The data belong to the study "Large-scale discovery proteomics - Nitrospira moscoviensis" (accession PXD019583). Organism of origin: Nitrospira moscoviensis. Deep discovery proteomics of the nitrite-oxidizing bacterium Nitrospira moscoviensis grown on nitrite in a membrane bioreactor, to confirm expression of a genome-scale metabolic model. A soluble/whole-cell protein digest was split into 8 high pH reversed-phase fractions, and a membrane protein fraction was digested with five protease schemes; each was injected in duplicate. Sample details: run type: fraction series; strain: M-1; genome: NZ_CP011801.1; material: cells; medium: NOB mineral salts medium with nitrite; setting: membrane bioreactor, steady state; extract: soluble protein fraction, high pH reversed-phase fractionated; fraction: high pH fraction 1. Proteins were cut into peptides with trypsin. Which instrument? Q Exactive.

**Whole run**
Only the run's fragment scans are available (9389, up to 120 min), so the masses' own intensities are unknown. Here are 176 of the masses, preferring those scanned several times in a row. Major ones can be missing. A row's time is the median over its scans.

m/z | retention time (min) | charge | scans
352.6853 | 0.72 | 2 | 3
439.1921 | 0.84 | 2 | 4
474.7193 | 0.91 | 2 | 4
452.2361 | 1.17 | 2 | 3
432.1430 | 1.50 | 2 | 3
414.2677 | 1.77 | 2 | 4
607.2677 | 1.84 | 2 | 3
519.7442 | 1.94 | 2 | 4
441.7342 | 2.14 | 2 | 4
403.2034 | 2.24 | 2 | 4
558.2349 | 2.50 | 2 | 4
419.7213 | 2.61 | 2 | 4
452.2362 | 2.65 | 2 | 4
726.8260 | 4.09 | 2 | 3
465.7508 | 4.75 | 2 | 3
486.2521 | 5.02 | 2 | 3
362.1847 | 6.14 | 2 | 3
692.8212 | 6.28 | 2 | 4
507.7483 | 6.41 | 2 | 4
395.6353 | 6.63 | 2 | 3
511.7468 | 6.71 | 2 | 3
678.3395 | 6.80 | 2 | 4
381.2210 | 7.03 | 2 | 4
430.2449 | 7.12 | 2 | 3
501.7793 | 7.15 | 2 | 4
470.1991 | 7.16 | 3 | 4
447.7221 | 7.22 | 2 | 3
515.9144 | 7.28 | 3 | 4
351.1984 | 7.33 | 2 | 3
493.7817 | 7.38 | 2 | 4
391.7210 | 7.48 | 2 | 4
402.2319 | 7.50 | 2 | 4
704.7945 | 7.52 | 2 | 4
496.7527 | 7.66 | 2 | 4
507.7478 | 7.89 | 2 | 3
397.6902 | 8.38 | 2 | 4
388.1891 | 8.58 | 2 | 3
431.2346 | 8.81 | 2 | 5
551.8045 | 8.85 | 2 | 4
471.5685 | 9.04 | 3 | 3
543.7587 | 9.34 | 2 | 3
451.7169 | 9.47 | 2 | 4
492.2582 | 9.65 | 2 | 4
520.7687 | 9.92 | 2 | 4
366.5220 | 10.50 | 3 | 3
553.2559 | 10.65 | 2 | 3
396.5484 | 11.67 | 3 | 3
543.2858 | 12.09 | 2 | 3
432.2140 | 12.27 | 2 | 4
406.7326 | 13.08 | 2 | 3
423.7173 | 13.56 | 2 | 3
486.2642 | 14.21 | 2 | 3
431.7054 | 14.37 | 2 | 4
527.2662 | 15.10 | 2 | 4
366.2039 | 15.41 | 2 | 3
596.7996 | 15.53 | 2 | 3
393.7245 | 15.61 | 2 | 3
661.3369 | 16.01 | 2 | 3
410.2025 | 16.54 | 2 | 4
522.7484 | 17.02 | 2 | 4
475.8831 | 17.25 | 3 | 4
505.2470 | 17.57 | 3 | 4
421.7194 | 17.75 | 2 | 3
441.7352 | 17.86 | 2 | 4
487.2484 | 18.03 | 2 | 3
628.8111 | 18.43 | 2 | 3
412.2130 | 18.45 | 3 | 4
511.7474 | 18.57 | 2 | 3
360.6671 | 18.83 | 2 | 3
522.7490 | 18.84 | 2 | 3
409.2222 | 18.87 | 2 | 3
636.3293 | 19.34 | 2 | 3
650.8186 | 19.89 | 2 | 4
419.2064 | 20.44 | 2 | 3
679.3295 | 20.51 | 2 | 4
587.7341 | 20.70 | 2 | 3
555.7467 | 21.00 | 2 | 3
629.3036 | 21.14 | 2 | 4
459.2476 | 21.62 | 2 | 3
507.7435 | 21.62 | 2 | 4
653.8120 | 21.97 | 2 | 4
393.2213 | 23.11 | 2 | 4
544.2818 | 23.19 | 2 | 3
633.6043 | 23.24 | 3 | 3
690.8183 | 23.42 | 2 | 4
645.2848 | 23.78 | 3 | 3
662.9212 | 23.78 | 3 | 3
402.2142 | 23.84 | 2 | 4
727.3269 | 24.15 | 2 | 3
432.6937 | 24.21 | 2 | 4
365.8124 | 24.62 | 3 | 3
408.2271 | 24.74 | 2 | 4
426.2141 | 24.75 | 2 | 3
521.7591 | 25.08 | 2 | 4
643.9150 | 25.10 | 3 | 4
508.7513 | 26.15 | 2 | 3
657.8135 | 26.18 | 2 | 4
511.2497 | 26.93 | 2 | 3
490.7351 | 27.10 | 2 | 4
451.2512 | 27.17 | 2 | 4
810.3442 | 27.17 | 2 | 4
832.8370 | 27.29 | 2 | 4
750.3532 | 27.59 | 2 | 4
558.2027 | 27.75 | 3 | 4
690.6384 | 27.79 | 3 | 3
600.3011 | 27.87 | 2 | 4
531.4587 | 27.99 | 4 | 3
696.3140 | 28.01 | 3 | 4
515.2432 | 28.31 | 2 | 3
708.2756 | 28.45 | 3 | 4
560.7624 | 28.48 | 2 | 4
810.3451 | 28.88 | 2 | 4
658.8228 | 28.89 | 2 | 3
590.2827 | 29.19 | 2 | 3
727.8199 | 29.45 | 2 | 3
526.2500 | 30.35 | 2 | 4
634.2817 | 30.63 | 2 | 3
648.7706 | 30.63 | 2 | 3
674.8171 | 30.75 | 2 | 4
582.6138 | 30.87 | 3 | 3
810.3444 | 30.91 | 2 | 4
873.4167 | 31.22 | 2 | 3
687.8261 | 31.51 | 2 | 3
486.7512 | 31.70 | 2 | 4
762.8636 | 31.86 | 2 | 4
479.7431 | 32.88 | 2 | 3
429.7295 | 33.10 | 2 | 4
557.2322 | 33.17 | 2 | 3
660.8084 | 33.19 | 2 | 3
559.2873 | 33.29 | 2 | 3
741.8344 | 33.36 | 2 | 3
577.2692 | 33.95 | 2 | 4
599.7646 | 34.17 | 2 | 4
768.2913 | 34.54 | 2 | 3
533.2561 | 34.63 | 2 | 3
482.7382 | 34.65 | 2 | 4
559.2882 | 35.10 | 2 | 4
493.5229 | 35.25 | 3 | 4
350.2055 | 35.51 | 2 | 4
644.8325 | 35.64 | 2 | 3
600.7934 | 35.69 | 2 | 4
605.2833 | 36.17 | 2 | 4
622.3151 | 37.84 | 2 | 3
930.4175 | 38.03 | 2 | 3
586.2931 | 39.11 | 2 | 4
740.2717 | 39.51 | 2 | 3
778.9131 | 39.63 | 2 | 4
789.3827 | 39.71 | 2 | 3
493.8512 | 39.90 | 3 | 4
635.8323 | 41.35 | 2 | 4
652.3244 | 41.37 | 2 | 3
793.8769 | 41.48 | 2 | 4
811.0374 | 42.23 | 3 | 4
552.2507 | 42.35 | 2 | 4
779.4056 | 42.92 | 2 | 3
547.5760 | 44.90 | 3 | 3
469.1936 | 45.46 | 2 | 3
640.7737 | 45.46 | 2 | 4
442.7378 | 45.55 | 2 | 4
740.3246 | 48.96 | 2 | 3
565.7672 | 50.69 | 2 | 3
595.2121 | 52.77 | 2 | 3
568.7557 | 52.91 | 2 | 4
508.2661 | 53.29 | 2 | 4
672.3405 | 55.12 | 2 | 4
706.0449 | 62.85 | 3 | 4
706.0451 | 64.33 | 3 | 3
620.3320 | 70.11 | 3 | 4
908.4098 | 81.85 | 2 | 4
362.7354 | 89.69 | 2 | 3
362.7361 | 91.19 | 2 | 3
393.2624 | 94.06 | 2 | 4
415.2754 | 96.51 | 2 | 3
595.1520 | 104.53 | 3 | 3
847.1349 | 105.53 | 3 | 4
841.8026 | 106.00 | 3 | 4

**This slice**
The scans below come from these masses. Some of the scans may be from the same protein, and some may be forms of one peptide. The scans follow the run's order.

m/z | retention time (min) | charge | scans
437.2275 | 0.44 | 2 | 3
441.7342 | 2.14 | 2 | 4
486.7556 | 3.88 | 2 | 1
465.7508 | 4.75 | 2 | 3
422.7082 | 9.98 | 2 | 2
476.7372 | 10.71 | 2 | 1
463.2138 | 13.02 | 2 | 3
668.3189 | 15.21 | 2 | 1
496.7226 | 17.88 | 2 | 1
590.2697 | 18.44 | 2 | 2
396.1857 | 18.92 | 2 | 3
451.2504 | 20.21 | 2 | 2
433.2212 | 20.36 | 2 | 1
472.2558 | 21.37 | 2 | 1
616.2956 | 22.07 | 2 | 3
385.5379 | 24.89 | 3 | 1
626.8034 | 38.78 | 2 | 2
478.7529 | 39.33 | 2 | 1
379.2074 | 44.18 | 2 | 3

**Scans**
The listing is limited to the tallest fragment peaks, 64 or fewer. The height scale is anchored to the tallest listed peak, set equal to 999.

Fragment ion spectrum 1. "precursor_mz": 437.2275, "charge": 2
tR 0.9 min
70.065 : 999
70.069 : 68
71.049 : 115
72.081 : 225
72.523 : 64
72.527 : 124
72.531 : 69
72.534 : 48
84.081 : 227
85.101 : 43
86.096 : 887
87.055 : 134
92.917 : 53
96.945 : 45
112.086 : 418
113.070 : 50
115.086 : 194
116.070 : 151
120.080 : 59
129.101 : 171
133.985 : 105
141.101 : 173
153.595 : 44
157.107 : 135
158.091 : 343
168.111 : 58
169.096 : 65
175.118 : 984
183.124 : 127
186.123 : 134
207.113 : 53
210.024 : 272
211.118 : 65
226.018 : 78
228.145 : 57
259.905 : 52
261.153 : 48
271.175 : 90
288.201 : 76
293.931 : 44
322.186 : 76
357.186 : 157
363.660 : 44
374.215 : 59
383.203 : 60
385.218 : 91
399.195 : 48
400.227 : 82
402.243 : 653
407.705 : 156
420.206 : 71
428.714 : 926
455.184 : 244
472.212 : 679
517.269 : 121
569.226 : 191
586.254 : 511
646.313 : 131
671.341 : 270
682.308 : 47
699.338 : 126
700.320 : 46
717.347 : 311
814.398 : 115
Fragment ions: 175.118 is y1 +R, 288.201 is y2 +L, 402.243 is y3 +N, 517.269 is y4 +D, 646.313 is y5 +E, 717.347 is y6 +A, 228.145 is b2 +RA, 357.186 is b3 +E, 472.212 is b4 +D, 586.254 is b5 +N, 699.338 is b6 +L, 157.107 is y1-H2O, 158.091 is y1-NH3, 271.175 is y2-NH3, 385.218 is y3-NH3, 700.320 is y6-NH3, 211.118 is b2-NH3, 455.184 is b4-NH3, 569.226 is b5-NH3, 682.308 is b6-NH3, 671.341 is a6, 428.714 is p-NH3++, 86.096 is imm(L/I), 87.055 is imm(N), 112.086 is imm(R-NH3)
First choice: RAEDNLR
Match confidence: confident, 99%
From: YtxH domain-containing protein (NITMOv2_3430, A0A0K2GGS7)

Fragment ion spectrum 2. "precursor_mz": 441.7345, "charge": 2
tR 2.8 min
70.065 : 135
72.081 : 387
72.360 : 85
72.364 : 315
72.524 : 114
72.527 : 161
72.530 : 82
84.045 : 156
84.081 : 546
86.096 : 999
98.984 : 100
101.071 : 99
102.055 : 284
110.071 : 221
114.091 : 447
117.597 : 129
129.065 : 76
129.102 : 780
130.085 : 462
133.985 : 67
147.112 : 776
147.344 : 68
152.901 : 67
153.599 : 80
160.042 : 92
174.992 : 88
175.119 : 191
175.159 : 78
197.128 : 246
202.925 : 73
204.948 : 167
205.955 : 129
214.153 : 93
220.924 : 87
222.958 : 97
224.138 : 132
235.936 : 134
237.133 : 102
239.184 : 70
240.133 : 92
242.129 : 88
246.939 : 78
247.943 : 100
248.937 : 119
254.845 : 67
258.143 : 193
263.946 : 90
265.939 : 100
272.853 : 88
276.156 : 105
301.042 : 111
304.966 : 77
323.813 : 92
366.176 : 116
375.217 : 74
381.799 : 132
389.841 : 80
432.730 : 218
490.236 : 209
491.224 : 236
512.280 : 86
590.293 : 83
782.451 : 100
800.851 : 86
Fragment ions: 147.112 is y1 +K, 276.156 is y2 +E, 375.217 is y3 +V, 512.280 is y4 +H, 129.102 is y1-H2O, 130.085 is y1-NH3, 258.143 is y2-H2O, 224.138 is b2-H2O, 490.236 is b4-H2O, 491.224 is b4-NH3, 590.293 is b5-NH3, 101.071 is a1, 214.153 is a2, 432.730 is p-H2O++, 366.176 is int. EHV, 72.081 is imm(V), 84.045 is imm(E-H2O), 84.081 is imm(K-NH3), 86.096 is imm(L/I), 102.055 is imm(E), 110.071 is imm(H)
First choice: QLEHVEK
Match confidence: probable, 95%
From: Uncharacterized protein (NITMOv2_3625, A0A0K2GHC7)

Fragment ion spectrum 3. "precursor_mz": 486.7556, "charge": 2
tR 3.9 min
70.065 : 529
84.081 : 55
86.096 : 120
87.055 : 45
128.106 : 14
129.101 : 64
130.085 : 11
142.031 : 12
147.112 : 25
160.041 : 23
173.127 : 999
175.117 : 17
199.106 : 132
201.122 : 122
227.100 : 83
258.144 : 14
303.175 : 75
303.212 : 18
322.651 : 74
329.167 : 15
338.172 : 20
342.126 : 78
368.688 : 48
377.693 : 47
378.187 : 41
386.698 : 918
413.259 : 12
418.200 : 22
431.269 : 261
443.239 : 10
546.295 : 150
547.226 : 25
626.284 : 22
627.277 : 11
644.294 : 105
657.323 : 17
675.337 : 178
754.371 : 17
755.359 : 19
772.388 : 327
Fragment ions: 147.112 is y1 +K, 303.212 is y2 +R, 431.269 is y3 +Q, 546.295 is y4 +D, 675.337 is y5 +E, 338.172 is y5++, 772.388 is y6 +P, 386.698 is y6++, 443.239 is y7++ +L, 201.122 is b2 +SL, 129.101 is y1-H2O, 130.085 is y1-NH3, 413.259 is y3-H2O, 657.323 is y5-H2O, 329.167 is y5-H2O++, 754.371 is y6-H2O, 755.359 is y6-NH3, 377.693 is y6-H2O++, 378.187 is y6-NH3++, 173.127 is a2, 199.106 is int. PE-CO, 227.100 is int. PE, 342.126 is int. PED, 626.284 is int. PEDQR, 70.065 is imm(P), 84.081 is imm(K-NH3), 86.096 is imm(L/I)
First choice: SLPEDQRK
Match confidence: confident, 99%
From: Isocitrate dehydrogenase [NADP] (idh, A0A0K2G8E9)

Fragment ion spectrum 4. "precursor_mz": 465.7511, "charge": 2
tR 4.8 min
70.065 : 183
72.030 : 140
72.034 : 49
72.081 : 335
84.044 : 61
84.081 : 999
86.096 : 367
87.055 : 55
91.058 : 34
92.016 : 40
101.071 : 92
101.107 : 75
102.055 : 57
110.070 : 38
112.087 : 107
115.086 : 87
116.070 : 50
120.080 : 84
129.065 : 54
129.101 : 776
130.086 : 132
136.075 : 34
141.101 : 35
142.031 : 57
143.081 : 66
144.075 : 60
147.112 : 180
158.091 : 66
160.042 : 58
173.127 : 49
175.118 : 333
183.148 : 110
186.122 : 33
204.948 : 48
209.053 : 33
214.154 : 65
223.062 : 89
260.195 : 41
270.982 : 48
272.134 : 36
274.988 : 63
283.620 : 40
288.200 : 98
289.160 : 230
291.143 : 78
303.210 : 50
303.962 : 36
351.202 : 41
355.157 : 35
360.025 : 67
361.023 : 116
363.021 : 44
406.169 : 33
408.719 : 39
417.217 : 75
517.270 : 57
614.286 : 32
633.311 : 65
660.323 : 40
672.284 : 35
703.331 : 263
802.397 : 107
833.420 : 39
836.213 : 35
Fragment ions: 175.118 is y1 +R, 289.160 is y2 +N, 517.270 is y4 +ID, 703.331 is y6 +GE, 802.397 is y7 +V, 158.091 is y1-NH3, 272.134 is y2-NH3, 101.107 is a1, 72.081 is imm(V), 84.044 is imm(E-H2O), 84.081 is imm(K-NH3), 86.096 is imm(L/I), 87.055 is imm(N), 102.055 is imm(E), 112.087 is imm(R-NH3)
First choice: KVGEIDNR
Match confidence: confident, 98%
From: Isocitrate dehydrogenase [NADP] (idh, A0A0K2G8E9)

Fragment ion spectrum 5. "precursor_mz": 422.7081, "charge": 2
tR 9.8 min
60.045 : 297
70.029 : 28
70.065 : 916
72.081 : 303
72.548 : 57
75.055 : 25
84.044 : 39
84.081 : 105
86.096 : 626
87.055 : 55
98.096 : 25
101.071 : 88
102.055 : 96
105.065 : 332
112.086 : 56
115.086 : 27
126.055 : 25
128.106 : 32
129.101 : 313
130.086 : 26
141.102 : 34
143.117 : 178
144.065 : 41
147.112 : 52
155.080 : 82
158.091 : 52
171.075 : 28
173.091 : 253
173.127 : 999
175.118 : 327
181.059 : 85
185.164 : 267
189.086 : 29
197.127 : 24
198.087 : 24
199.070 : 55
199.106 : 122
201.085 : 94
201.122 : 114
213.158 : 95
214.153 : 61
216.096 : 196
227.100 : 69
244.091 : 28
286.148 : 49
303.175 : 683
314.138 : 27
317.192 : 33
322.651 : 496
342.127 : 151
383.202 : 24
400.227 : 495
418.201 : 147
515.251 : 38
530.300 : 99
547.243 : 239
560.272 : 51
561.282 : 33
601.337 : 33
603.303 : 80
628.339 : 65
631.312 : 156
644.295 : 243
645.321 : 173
Against scan 3, the neutral mass is about 128.10 Da lighter. The peaks in common include scan 3's b2. Shifted by that mass: scan 3's y2 to 175.118 (y1 here), y3 to 303.175 (y2 here), y4 to 418.201 (y3 here), y5 to 547.243 (y4 here), y6 to 644.295 (y5 here).
Fragment ions: 175.118 is y1 +R, 303.175 is y2 +Q, 418.201 is y3 +D, 547.243 is y4 +E, 644.295 is y5 +P, 322.651 is y5++, 201.122 is b2 +SL, 158.091 is y1-NH3, 286.148 is y2-NH3, 314.138 is y5-NH3++, 60.045 is a1, 173.127 is a2, 199.106 is int. PE-CO, 216.096 is int. DQ-CO, 227.100 is int. PE, 244.091 is int. DQ, 342.127 is int. PED, 70.065 is imm(P), 84.044 is imm(E-H2O), 86.096 is imm(L/I), 101.071 is imm(Q), 102.055 is imm(E), 112.086 is imm(R-NH3)
First choice: SLPEDQR
Match confidence: confident, 98%
From: Isocitrate dehydrogenase [NADP] (idh, A0A0K2G8E9)

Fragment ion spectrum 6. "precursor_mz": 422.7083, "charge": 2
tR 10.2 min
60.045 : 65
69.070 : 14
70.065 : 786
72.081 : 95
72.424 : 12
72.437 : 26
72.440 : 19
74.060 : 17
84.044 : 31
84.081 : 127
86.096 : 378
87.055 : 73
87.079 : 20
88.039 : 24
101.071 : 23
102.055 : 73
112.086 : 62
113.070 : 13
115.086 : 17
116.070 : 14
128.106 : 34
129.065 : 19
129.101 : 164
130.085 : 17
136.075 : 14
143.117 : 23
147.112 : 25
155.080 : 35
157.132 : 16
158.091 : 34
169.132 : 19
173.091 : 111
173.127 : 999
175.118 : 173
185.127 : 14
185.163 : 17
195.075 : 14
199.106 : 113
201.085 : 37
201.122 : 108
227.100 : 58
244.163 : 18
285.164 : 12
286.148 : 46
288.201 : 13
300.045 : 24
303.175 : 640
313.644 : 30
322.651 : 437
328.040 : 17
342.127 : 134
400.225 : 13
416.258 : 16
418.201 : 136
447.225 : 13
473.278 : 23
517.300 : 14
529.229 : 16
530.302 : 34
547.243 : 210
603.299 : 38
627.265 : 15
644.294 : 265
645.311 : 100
The same precursor as scan 5 and at about the same time. The peaks in common include scan 5's b2, y1, y2, y3, y4, y5 and y5++.
Fragment ions: 175.118 is y1 +R, 303.175 is y2 +Q, 418.201 is y3 +D, 547.243 is y4 +E, 644.294 is y5 +P, 322.651 is y5++, 201.122 is b2 +SL, 158.091 is y1-NH3, 285.164 is y2-H2O, 286.148 is y2-NH3, 529.229 is y4-H2O, 627.265 is y5-NH3, 313.644 is y5-H2O++, 60.045 is a1, 173.127 is a2, 199.106 is int. PE-CO, 227.100 is int. PE, 342.127 is int. PED, 70.065 is imm(P), 84.044 is imm(E-H2O), 86.096 is imm(L/I), 88.039 is imm(D), 101.071 is imm(Q), 102.055 is imm(E), 112.086 is imm(R-NH3)
First choice: SLPEDQR
Match confidence: confident, 99%
From: Isocitrate dehydrogenase [NADP] (idh, A0A0K2G8E9)

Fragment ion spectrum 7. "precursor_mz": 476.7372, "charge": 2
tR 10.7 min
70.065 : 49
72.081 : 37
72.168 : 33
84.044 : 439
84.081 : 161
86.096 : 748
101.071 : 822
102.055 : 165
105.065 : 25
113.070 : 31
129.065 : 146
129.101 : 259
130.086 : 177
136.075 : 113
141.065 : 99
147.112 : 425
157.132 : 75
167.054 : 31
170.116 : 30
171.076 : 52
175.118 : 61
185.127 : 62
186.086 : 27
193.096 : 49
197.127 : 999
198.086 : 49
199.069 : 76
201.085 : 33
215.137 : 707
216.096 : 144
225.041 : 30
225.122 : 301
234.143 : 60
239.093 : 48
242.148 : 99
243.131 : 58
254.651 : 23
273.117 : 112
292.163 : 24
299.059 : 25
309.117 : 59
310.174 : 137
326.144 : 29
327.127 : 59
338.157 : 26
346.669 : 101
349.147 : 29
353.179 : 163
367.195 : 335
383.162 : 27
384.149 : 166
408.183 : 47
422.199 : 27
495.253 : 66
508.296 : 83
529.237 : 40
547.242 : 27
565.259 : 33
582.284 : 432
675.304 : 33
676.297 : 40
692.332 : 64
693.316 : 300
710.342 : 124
Fragment ions: 147.112 is y1 +K, 310.174 is y2 +Y, 367.195 is y3 +G, 495.253 is y4 +Q, 582.284 is y5 +S, 710.342 is y6 +Q, 243.131 is b2 +EL, 129.101 is y1-H2O, 130.086 is y1-NH3, 292.163 is y2-H2O, 565.259 is y5-NH3, 692.332 is y6-H2O, 693.316 is y6-NH3, 346.669 is y6-H2O++, 225.122 is b2-H2O, 353.179 is b3-H2O, 102.055 is a1, 215.137 is a2, 186.086 is int. QG, 198.086 is int. QS-H2O, 216.096 is int. QS, 242.148 is int. LQ, 273.117 is int. SQG, 349.147 is int. QGY, 84.044 is imm(E-H2O), 84.081 is imm(K-NH3), 86.096 is imm(L/I), 101.071 is imm(Q), 136.075 is imm(Y)
First choice: ELQSQGYK
Match confidence: confident, 99%
From: Isocitrate dehydrogenase [NADP] (idh, A0A0K2G8E9)

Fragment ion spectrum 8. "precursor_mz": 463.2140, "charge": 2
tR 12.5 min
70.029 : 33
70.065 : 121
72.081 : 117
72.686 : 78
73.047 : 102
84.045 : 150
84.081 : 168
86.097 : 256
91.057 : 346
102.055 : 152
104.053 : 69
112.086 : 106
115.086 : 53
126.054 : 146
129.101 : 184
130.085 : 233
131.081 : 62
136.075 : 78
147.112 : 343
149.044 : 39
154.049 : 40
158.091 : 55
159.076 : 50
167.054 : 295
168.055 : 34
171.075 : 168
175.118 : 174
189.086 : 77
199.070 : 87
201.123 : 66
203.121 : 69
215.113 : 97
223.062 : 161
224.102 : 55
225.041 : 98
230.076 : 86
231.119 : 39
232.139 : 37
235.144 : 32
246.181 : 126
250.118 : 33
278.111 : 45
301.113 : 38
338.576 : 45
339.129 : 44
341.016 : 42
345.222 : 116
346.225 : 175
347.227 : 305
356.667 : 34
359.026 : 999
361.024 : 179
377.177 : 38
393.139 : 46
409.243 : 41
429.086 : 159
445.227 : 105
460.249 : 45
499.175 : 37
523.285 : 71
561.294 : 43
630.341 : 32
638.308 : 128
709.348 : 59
Fragment ions: 147.112 is y1 +K, 246.181 is y2 +V, 409.243 is y3 +Y, 523.285 is y4 +N, 638.308 is y5 +D, 709.348 is y6 +A, 129.101 is y1-H2O, 130.085 is y1-NH3, 199.070 is b2-H2O, 499.175 is b5-H2O, 102.055 is a1, 189.086 is a2, 301.113 is int. ADN, 377.177 is int. NYV, 393.139 is int. DNY, 72.081 is imm(V), 84.045 is imm(E-H2O), 84.081 is imm(K-NH3), 136.075 is imm(Y)
First choice: ESADNYVK
Match confidence: confident, 99%
From: Protein YrdA (yrdA, A0A0K2G6T3)

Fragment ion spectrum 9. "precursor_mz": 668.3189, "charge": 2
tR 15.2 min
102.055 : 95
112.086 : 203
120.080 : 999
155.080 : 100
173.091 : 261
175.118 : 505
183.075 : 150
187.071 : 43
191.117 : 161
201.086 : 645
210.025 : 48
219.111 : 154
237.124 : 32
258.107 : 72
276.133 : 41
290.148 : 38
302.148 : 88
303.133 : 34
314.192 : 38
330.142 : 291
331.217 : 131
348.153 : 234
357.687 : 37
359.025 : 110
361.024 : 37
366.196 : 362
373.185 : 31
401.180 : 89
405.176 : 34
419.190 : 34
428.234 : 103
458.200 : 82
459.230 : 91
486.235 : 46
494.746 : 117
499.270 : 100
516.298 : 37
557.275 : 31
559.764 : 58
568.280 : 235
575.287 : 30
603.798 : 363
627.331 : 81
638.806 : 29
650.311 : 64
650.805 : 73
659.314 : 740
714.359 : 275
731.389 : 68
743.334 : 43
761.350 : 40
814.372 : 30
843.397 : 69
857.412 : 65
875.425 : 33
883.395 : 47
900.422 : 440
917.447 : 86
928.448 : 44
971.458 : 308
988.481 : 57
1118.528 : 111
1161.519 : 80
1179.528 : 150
Fragment ions: 175.118 is y1 +R, 331.217 is y2 +R, 516.298 is y4 +AN, 731.389 is y6 +SQ, 366.196 is y6++, 917.447 is y8 +GE, 459.230 is y8++, 988.481 is y9 +A, 494.746 is y9++, 568.280 is y10++ +F, 603.798 is y11++ +A, 201.086 is b2 +EA, 348.153 is b3 +F, 419.190 is b4 +A, 1161.519 is b11, 314.192 is y2-NH3, 428.234 is y3-NH3, 499.270 is y4-NH3, 627.331 is y5-NH3, 714.359 is y6-NH3, 357.687 is y6-NH3++, 843.397 is y7-NH3, 900.422 is y8-NH3, 971.458 is y9-NH3, 486.235 is y9-NH3++, 1118.528 is y10-NH3, 559.764 is y10-NH3++, 183.075 is b2-H2O, 330.142 is b3-H2O, 401.180 is b4-H2O, 458.200 is b5-H2O, 102.055 is a1, 173.091 is a2, 659.314 is p-H2O++, 187.071 is int. GE, 191.117 is int. AF-CO, 219.111 is int. AF, 258.107 is int. AGE, 276.133 is int. FAG, 290.148 is int. AFA, 405.176 is int. FAGE, 112.086 is imm(R-NH3), 120.080 is imm(F)
First choice: EAFAGESQANRR
Match confidence: confident, 99%
From: Rubrerythrin (rbr, A0A0K2GF07)

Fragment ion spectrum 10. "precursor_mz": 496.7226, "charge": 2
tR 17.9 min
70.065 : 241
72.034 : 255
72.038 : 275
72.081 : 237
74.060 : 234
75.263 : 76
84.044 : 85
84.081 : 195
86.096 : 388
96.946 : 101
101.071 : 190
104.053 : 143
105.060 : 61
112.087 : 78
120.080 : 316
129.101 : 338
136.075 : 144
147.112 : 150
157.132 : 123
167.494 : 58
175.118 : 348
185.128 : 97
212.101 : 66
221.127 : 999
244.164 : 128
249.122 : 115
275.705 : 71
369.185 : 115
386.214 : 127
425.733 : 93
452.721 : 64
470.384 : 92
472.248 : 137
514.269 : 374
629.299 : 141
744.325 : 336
Fragment ions: no assignments
First choice: no peptide assigned

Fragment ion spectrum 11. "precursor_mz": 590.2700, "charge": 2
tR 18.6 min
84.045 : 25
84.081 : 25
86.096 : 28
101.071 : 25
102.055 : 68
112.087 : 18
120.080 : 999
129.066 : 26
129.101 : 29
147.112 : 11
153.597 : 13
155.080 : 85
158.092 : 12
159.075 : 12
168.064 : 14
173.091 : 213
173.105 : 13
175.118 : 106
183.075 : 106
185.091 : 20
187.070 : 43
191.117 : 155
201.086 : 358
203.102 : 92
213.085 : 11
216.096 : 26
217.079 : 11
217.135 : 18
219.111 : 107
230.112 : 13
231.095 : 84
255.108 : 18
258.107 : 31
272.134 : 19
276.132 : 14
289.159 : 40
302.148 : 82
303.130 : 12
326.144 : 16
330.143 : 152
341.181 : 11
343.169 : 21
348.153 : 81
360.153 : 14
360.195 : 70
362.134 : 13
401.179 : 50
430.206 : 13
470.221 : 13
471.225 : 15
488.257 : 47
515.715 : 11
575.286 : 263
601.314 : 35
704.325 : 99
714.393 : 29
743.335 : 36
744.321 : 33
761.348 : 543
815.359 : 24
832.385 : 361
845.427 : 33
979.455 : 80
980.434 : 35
Relative to scan 9, the neutral mass is about 156.10 Da lighter. Shared peaks include scan 9's b2, b3 and y1. Moved by the same mass: that scan's y4 to 360.195 (y3 here), y6 to 575.286 (y5 here), y8 to 761.348 (y7 here), y9 to 832.385 (y8 here).
Fragment ions: 175.118 is y1 +R, 289.159 is y2 +N, 360.195 is y3 +A, 488.257 is y4 +Q, 575.286 is y5 +S, 704.325 is y6 +E, 761.348 is y7 +G, 832.385 is y8 +A, 979.455 is y9 +F, 201.086 is b2 +EA, 348.153 is b3 +F, 158.092 is y1-NH3, 272.134 is y2-NH3, 343.169 is y3-NH3, 471.225 is y4-NH3, 743.335 is y7-H2O, 744.321 is y7-NH3, 815.359 is y8-NH3, 183.075 is b2-H2O, 330.143 is b3-H2O, 401.179 is b4-H2O, 102.055 is a1, 173.091 is a2, 129.066 is int. AG, 159.075 is int. GE-CO, 187.070 is int. GE, 191.117 is int. AF-CO, 216.096 is int. SQ, 217.079 is int. ES, 219.111 is int. AF, 258.107 is int. AGE, 276.132 is int. FAG, 84.045 is imm(E-H2O), 101.071 is imm(Q), 112.087 is imm(R-NH3), 120.080 is imm(F)
First choice: EAFAGESQANR
Match confidence: confident, 99%
From: Rubrerythrin (rbr, A0A0K2GF07)

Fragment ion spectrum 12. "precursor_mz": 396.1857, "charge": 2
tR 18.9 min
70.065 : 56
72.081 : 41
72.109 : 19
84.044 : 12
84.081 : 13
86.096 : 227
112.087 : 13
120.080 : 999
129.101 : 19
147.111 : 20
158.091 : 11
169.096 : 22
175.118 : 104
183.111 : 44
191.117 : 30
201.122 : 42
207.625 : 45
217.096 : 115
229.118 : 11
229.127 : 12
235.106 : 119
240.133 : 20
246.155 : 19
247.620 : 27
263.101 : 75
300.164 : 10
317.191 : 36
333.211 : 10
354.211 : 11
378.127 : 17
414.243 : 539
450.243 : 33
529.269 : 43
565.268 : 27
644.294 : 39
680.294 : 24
Fragment ions: 175.118 is y1 +R, 246.155 is y2 +A, 317.191 is y3 +A, 414.243 is y4 +P, 207.625 is y4++, 529.269 is y5 +D, 644.294 is y6 +D, 263.101 is b2 +FD, 378.127 is b3 +D, 158.091 is y1-NH3, 229.127 is y2-NH3, 300.164 is y3-NH3, 235.106 is a2, 169.096 is int. PA, 240.133 is int. PAA, 70.065 is imm(P), 112.087 is imm(R-NH3), 120.080 is imm(F)
First choice: FDDPAAR
Match confidence: confident, 99%
From: Putative NADH-quinone oxidoreductase, subunit G (NITMOv2_0163, A0A0K2G6N0)

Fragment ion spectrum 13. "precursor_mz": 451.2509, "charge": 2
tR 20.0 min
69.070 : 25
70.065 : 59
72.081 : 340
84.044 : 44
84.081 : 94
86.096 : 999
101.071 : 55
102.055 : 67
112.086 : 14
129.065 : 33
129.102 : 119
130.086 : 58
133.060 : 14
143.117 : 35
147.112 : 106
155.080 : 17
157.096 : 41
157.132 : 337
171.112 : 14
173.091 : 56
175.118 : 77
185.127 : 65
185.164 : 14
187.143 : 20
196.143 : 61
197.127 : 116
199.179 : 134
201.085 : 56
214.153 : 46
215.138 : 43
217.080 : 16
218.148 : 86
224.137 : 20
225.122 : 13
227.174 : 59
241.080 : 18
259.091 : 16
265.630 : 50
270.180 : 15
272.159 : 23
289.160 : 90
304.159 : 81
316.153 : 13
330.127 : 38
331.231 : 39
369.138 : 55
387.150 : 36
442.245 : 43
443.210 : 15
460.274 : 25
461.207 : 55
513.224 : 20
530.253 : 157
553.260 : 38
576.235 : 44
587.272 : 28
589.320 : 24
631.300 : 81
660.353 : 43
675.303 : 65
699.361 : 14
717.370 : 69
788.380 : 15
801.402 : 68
Fragment ions: 147.112 is y1 +K, 218.148 is y2 +A, 331.231 is y3 +I, 460.274 is y4 +E, 589.320 is y5 +E, 660.353 is y6 +A, 129.102 is y1-H2O, 130.086 is y1-NH3, 224.137 is b2-H2O, 225.122 is b2-NH3, 553.260 is b5-H2O, 101.071 is a1, 214.153 is a2, 442.245 is p-H2O++, 330.127 is int. AEE, 443.210 is int. IAEE, 84.044 is imm(E-H2O), 84.081 is imm(K-NH3), 86.096 is imm(L/I), 102.055 is imm(E)
First choice: QIAEEIAK
Match confidence: probable, 85%
From: Light-independent protochlorophyllide reductase subunit B-like C-terminal domain-containing protein (NITMOv2_0362, A0A0K2G763)

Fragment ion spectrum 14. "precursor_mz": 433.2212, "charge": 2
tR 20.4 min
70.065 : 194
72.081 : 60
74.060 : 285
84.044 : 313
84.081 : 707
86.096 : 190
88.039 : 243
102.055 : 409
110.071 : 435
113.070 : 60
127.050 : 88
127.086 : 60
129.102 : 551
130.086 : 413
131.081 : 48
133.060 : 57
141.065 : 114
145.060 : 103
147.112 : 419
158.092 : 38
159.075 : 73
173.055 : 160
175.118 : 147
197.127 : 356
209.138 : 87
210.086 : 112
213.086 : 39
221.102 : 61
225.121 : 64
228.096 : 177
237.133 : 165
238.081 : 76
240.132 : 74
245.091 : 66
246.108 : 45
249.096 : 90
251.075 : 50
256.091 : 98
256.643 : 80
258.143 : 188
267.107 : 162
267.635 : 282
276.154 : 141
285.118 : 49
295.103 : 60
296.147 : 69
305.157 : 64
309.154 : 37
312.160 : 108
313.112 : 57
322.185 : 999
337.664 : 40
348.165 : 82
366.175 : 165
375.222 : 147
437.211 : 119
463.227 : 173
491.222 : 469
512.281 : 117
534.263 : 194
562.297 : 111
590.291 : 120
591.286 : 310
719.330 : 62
Relative to scan 2, the neutral mass is about 17.03 Da lighter. Shared peaks include that scan's y1, y2, y3 and y4.
Fragment ions: 147.112 is y1 +K, 276.154 is y2 +E, 375.222 is y3 +V, 512.281 is y4 +H, 256.643 is y4++, 225.121 is b2 +[Gln->pyro-Glu]-QL, 491.222 is b4 +EH, 590.291 is b5 +V, 719.330 is b6 +E, 129.102 is y1-H2O, 130.086 is y1-NH3, 258.143 is y2-H2O, 312.160 is y5-H2O++, 84.044 is a1, 197.127 is a2, 463.227 is a4, 562.297 is a5, 348.165 is int. EHV-H2O, 366.175 is int. EHV, 72.081 is imm(V), 84.081 is imm(K-NH3), 86.096 is imm(L/I), 102.055 is imm(E), 110.071 is imm(H)
First choice: [Gln->pyro-Glu]-QLEHVEK
Match confidence: confident, 99%
From: Uncharacterized protein (NITMOv2_3625, A0A0K2GHC7)

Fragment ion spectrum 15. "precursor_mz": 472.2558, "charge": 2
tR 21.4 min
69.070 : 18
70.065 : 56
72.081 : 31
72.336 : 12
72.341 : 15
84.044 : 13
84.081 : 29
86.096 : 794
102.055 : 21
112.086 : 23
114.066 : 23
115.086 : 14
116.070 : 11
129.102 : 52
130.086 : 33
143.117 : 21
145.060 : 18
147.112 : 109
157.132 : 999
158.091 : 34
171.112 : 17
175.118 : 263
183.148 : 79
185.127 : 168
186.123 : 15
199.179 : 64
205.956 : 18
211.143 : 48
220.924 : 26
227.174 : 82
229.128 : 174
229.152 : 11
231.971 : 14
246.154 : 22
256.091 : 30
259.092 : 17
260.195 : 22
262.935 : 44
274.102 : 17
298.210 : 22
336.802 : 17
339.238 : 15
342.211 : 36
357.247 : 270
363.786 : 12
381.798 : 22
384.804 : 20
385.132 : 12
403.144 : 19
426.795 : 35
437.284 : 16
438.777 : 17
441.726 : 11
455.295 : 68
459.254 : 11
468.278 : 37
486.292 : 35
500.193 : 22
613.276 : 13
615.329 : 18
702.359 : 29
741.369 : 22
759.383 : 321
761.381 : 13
Fragment ions: 147.112 is y1 +K, 260.195 is y2 +I, 357.247 is y3 +P, 486.292 is y4 +E, 615.329 is y5 +E, 702.359 is y6 +S, 759.383 is y7 +G, 185.127 is b2 +AI, 129.102 is y1-H2O, 130.086 is y1-NH3, 339.238 is y3-H2O, 468.278 is y4-H2O, 741.369 is y7-H2O, 157.132 is a2, 143.117 is int. IG-CO, 145.060 is int. GS, 171.112 is int. IG, 183.148 is int. PI-CO, 211.143 is int. PI, 256.091 is int. GSE-H2O, 259.092 is int. EE, 274.102 is int. GSE, 403.144 is int. GSEE, 70.065 is imm(P), 84.044 is imm(E-H2O), 84.081 is imm(K-NH3), 86.096 is imm(L/I), 102.055 is imm(E)
First choice: AIGSEEPIK
Match confidence: confident, 99%
From: Pyruvate carboxylase subunit B (pycB, A0A0K2G978)

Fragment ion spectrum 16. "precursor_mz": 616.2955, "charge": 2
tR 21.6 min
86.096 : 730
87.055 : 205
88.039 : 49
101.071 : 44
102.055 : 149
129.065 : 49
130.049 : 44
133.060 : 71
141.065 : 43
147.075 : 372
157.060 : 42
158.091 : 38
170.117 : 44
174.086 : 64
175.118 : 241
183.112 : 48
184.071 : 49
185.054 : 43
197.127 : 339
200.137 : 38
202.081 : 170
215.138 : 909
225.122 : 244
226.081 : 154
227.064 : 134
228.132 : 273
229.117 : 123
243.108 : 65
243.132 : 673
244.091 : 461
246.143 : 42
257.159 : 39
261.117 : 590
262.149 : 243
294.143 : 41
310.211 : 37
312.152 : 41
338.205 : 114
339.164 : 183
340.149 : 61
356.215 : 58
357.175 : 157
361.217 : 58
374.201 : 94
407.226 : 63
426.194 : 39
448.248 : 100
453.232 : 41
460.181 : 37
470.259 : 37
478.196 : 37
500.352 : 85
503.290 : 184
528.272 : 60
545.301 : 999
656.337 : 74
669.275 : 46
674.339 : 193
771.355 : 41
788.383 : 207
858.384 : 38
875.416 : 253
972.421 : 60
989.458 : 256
Fragment ions: 175.118 is y1 +R, 262.149 is y2 +S, 361.217 is y3 +V, 448.248 is y4 +S, 545.301 is y5 +P, 674.339 is y6 +E, 788.383 is y7 +N, 875.416 is y8 +S, 989.458 is y9 +N, 243.132 is b2 +EL, 357.175 is b3 +N, 158.091 is y1-NH3, 528.272 is y5-NH3, 656.337 is y6-H2O, 771.355 is y7-NH3, 858.384 is y8-NH3, 972.421 is y9-NH3, 225.122 is b2-H2O, 339.164 is b3-H2O, 340.149 is b3-NH3, 426.194 is b4-H2O, 669.275 is b6-H2O, 102.055 is a1, 215.138 is a2, 174.086 is int. NS-CO, 184.071 is int. NS-H2O, 200.137 is int. LN-CO, 202.081 is int. NS, 226.081 is int. NE-H2O, 228.132 is int. LN, 244.091 is int. NE, 86.096 is imm(L/I), 87.055 is imm(N)
First choice: ELNSNEPSVSR
Match confidence: confident, 99%
From: Bifunctional purine biosynthesis protein PurH (purH, A0A0K2GBZ2)

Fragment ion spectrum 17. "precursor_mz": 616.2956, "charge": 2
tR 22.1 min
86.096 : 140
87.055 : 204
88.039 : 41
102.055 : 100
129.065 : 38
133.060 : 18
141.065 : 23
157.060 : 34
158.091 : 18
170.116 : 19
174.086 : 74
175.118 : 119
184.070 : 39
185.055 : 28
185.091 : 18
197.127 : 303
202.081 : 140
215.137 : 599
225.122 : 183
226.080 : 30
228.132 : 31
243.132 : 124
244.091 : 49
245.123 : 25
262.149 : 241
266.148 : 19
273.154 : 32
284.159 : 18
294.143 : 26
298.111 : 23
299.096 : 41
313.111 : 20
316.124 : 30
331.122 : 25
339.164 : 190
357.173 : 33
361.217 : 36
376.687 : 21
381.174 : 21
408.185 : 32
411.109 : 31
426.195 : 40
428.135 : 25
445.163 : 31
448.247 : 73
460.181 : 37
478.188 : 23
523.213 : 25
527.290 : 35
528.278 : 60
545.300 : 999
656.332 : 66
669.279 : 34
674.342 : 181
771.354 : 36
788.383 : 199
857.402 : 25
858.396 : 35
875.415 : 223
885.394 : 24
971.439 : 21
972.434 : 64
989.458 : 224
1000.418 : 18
The same precursor as scan 16 and at about the same time. Shared peaks include scan 16's y2, y3, y4, y5, y6, y7, y8 and y9.
Fragment ions: 175.118 is y1 +R, 262.149 is y2 +S, 361.217 is y3 +V, 448.247 is y4 +S, 545.300 is y5 +P, 273.154 is y5++, 674.342 is y6 +E, 788.383 is y7 +N, 875.415 is y8 +S, 989.458 is y9 +N, 243.132 is b2 +EL, 357.173 is b3 +N, 158.091 is y1-NH3, 245.123 is y2-NH3, 527.290 is y5-H2O, 528.278 is y5-NH3, 656.332 is y6-H2O, 771.354 is y7-NH3, 857.402 is y8-H2O, 858.396 is y8-NH3, 971.439 is y9-H2O, 972.434 is y9-NH3, 225.122 is b2-H2O, 339.164 is b3-H2O, 426.195 is b4-H2O, 669.279 is b6-H2O, 102.055 is a1, 215.137 is a2, 174.086 is int. NS-CO, 184.070 is int. NS-H2O, 185.091 is int. PS, 202.081 is int. NS, 226.080 is int. NE-H2O, 228.132 is int. LN, 244.091 is int. NE, 266.148 is int. PSV-H2O, 284.159 is int. PSV, 298.111 is int. NSN-H2O, 313.111 is int. SNE-H2O, 316.124 is int. NSN, 331.122 is int. SNE, 445.163 is int. NSNE, 86.096 is imm(L/I), 87.055 is imm(N)
First choice: ELNSNEPSVSR
Match confidence: confident, 99%
From: Bifunctional purine biosynthesis protein PurH (purH, A0A0K2GBZ2)

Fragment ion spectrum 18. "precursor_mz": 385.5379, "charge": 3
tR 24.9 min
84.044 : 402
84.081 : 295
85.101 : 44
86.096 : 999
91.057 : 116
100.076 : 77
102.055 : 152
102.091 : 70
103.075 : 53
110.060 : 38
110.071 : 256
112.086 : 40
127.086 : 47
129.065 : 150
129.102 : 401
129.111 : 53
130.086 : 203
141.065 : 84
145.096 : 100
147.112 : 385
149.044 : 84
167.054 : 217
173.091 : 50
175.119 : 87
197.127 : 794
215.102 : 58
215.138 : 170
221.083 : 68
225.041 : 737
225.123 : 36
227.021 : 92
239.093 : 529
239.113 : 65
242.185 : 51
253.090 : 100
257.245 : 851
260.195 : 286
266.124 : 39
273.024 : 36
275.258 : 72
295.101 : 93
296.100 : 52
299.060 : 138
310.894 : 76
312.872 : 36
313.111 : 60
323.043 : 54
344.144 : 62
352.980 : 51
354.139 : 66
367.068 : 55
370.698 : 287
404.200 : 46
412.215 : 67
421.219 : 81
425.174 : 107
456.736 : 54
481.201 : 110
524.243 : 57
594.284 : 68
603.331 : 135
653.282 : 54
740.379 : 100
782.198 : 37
Fragment ions: 147.112 is y1 +K, 260.195 is y2 +L, 603.331 is y5 +DVE, 740.379 is y6 +H, 370.698 is y6++, 421.219 is y7++ +T, 456.736 is y8++ +A, 129.102 is y1-H2O, 130.086 is y1-NH3, 242.185 is y2-H2O, 412.215 is y7-H2O++, 225.123 is b2-H2O, 102.055 is a1, 215.138 is a2, 344.144 is int. DVE, 354.139 is int. THD, 425.174 is int. ATHD, 481.201 is int. HDVE, 84.044 is imm(E-H2O), 84.081 is imm(K-NH3), 86.096 is imm(L/I), 110.071 is imm(H)
First choice: ELATHDVELK
Match confidence: confident, 99%
From: Inner membrane lipoprotein YiaD (yiaD, A0A0K2GAD1)

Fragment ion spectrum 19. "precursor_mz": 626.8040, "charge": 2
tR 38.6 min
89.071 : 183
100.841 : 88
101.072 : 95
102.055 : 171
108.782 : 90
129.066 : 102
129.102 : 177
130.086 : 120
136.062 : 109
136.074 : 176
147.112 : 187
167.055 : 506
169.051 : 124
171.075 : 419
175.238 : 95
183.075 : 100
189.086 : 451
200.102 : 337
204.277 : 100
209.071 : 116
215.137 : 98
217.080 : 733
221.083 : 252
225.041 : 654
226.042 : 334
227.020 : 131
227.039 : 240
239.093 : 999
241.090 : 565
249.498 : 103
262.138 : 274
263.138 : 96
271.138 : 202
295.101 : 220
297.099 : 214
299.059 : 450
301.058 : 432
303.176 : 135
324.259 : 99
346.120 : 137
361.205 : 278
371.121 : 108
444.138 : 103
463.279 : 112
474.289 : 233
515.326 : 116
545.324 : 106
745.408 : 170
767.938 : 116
Fragment ions: 147.112 is y1 +K, 262.138 is y2 +D, 361.205 is y3 +V, 474.289 is y4 +I, 545.324 is y5 +A, 217.080 is b2 +TD, 346.120 is b3 +E, 129.102 is y1-H2O, 130.086 is y1-NH3, 189.086 is a2, 271.138 is int. AQA, 102.055 is imm(E), 136.074 is imm(Y)
First choice: TDEYAQAIVDK
Match confidence: confident, 99%
From: Isocitrate dehydrogenase [NAD] catalytic subunit 5, mitochondrial (IDH, A0A0K2GFJ5)

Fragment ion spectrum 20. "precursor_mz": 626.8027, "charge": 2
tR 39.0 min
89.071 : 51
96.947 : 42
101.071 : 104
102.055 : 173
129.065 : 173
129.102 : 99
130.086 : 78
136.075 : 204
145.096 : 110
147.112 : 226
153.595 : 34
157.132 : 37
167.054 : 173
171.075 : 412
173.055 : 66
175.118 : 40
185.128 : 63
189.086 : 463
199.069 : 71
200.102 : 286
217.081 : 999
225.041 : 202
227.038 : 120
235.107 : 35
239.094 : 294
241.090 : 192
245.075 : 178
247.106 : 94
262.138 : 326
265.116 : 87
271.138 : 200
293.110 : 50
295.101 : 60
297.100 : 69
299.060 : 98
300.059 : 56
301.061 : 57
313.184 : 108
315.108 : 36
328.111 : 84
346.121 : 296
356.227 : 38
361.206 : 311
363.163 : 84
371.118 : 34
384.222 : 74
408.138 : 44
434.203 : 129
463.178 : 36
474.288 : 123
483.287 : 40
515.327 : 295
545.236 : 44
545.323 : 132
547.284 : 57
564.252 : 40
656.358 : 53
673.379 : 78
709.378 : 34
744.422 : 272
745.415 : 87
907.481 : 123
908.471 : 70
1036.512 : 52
The same precursor as scan 19 and at about the same time. The peaks in common include that scan's b2, b3, y1, y2, y3, y4 and y5.
Fragment ions: 147.112 is y1 +K, 262.138 is y2 +D, 361.206 is y3 +V, 474.288 is y4 +I, 545.323 is y5 +A, 673.379 is y6 +Q, 744.422 is y7 +A, 907.481 is y8 +Y, 1036.512 is y9 +E, 217.081 is b2 +TD, 346.121 is b3 +E, 129.102 is y1-H2O, 130.086 is y1-NH3, 656.358 is y6-NH3, 199.069 is b2-H2O, 328.111 is b3-H2O, 189.086 is a2, 157.132 is int. AI-CO, 185.128 is int. AI, 200.102 is int. AQ, 235.107 is int. YA, 245.075 is int. DE, 265.116 is int. EY-CO, 271.138 is int. AQA, 293.110 is int. EY, 313.184 is int. QAI, 363.163 is int. YAQ, 384.222 is int. AQAI, 408.138 is int. DEY, 434.203 is int. YAQA, 101.071 is imm(Q), 102.055 is imm(E), 136.075 is imm(Y)
First choice: TDEYAQAIVDK
Match confidence: confident, 99%
From: Isocitrate dehydrogenase [NAD] catalytic subunit 5, mitochondrial (IDH, A0A0K2GFJ5)

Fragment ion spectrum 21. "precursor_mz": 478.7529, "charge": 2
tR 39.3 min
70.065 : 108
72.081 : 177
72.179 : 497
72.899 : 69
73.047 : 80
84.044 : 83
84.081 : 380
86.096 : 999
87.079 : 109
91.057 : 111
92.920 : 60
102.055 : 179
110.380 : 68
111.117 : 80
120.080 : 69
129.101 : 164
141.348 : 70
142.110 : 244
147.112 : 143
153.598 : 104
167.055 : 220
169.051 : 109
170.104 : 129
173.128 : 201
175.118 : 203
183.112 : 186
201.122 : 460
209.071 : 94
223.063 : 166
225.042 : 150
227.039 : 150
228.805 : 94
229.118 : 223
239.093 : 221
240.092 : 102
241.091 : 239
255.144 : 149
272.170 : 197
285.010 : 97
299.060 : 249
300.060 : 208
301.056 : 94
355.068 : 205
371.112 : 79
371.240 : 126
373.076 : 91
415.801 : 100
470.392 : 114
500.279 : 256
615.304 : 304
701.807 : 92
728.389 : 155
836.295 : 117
Fragment ions: 175.118 is y1 +R, 272.170 is y2 +P, 371.240 is y3 +V, 500.279 is y4 +E, 615.304 is y5 +D, 728.389 is y6 +L, 229.118 is b2 +EV, 255.144 is y2-NH3, 102.055 is a1, 201.122 is a2, 70.065 is imm(P), 72.081 is imm(V), 84.044 is imm(E-H2O), 86.096 is imm(L/I)
First choice: EVLDEVPR
Match confidence: confident, 99%
From: Pyruvate carboxylase subunit B (pycB, A0A0K2G978)

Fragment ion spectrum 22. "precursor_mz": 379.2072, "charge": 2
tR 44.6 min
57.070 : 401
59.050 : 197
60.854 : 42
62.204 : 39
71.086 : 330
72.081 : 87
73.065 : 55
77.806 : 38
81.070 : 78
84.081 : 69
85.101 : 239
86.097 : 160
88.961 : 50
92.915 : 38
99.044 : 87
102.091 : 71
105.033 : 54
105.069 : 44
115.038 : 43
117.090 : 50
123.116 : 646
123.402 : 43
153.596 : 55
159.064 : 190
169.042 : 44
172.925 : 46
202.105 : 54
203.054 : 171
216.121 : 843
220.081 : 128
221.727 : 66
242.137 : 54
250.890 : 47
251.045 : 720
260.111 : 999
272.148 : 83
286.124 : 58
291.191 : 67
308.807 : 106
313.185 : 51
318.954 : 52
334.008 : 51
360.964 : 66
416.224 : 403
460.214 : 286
Fragment ions: no assignments
First choice: no reliable match

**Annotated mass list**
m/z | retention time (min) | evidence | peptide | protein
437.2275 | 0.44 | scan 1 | RAEDNLR | YtxH domain-containing protein (A0A0K2GGS7)
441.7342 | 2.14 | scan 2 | QLEHVEK | Uncharacterized protein (A0A0K2GHC7)
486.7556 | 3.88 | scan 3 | SLPEDQRK | idh
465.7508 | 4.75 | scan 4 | KVGEIDNR | idh
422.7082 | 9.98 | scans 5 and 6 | SLPEDQR | idh
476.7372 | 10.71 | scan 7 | ELQSQGYK | idh
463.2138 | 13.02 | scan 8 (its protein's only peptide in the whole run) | ESADNYVK | yrdA (rests on one peptide)
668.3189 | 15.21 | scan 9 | EAFAGESQANRR | rbr
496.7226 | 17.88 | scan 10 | not assigned | -
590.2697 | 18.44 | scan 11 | EAFAGESQANR | rbr
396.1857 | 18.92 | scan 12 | FDDPAAR | Putative NADH-quinone oxidoreductase, subunit G (A0A0K2G6N0)
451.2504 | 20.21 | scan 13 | QIAEEIAK | Light-independent protochlorophyllide reductase subunit B-like C-terminal domain-containing protein (A0A0K2G763)
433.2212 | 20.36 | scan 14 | [Gln->pyro-Glu]-QLEHVEK | Uncharacterized protein (A0A0K2GHC7)
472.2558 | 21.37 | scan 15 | AIGSEEPIK | pycB
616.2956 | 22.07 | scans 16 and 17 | ELNSNEPSVSR | purH
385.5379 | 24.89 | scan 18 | ELATHDVELK | yiaD
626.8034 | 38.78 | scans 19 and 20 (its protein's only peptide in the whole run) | TDEYAQAIVDK | IDH (rests on one peptide)
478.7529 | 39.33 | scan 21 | EVLDEVPR | pycB
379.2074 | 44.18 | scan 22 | not assigned | -

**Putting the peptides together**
- Scans 3, 4, 5, 6 and 7: 4 peptides of Isocitrate dehydrogenase [NADP] (idh, A0A0K2G8E9). These scans cover residues 100-107, 307-314 and 651-658 of its 743 residues.
- Scans 9 and 11: 2 peptides of Rubrerythrin (rbr, A0A0K2GF07). These scans cover residues 16-27 of its 141 residues.
- Scans 15 and 21: 2 peptides of Pyruvate carboxylase subunit B (pycB, A0A0K2G978). These scans cover residues 360-367 and 429-437 of its 651 residues.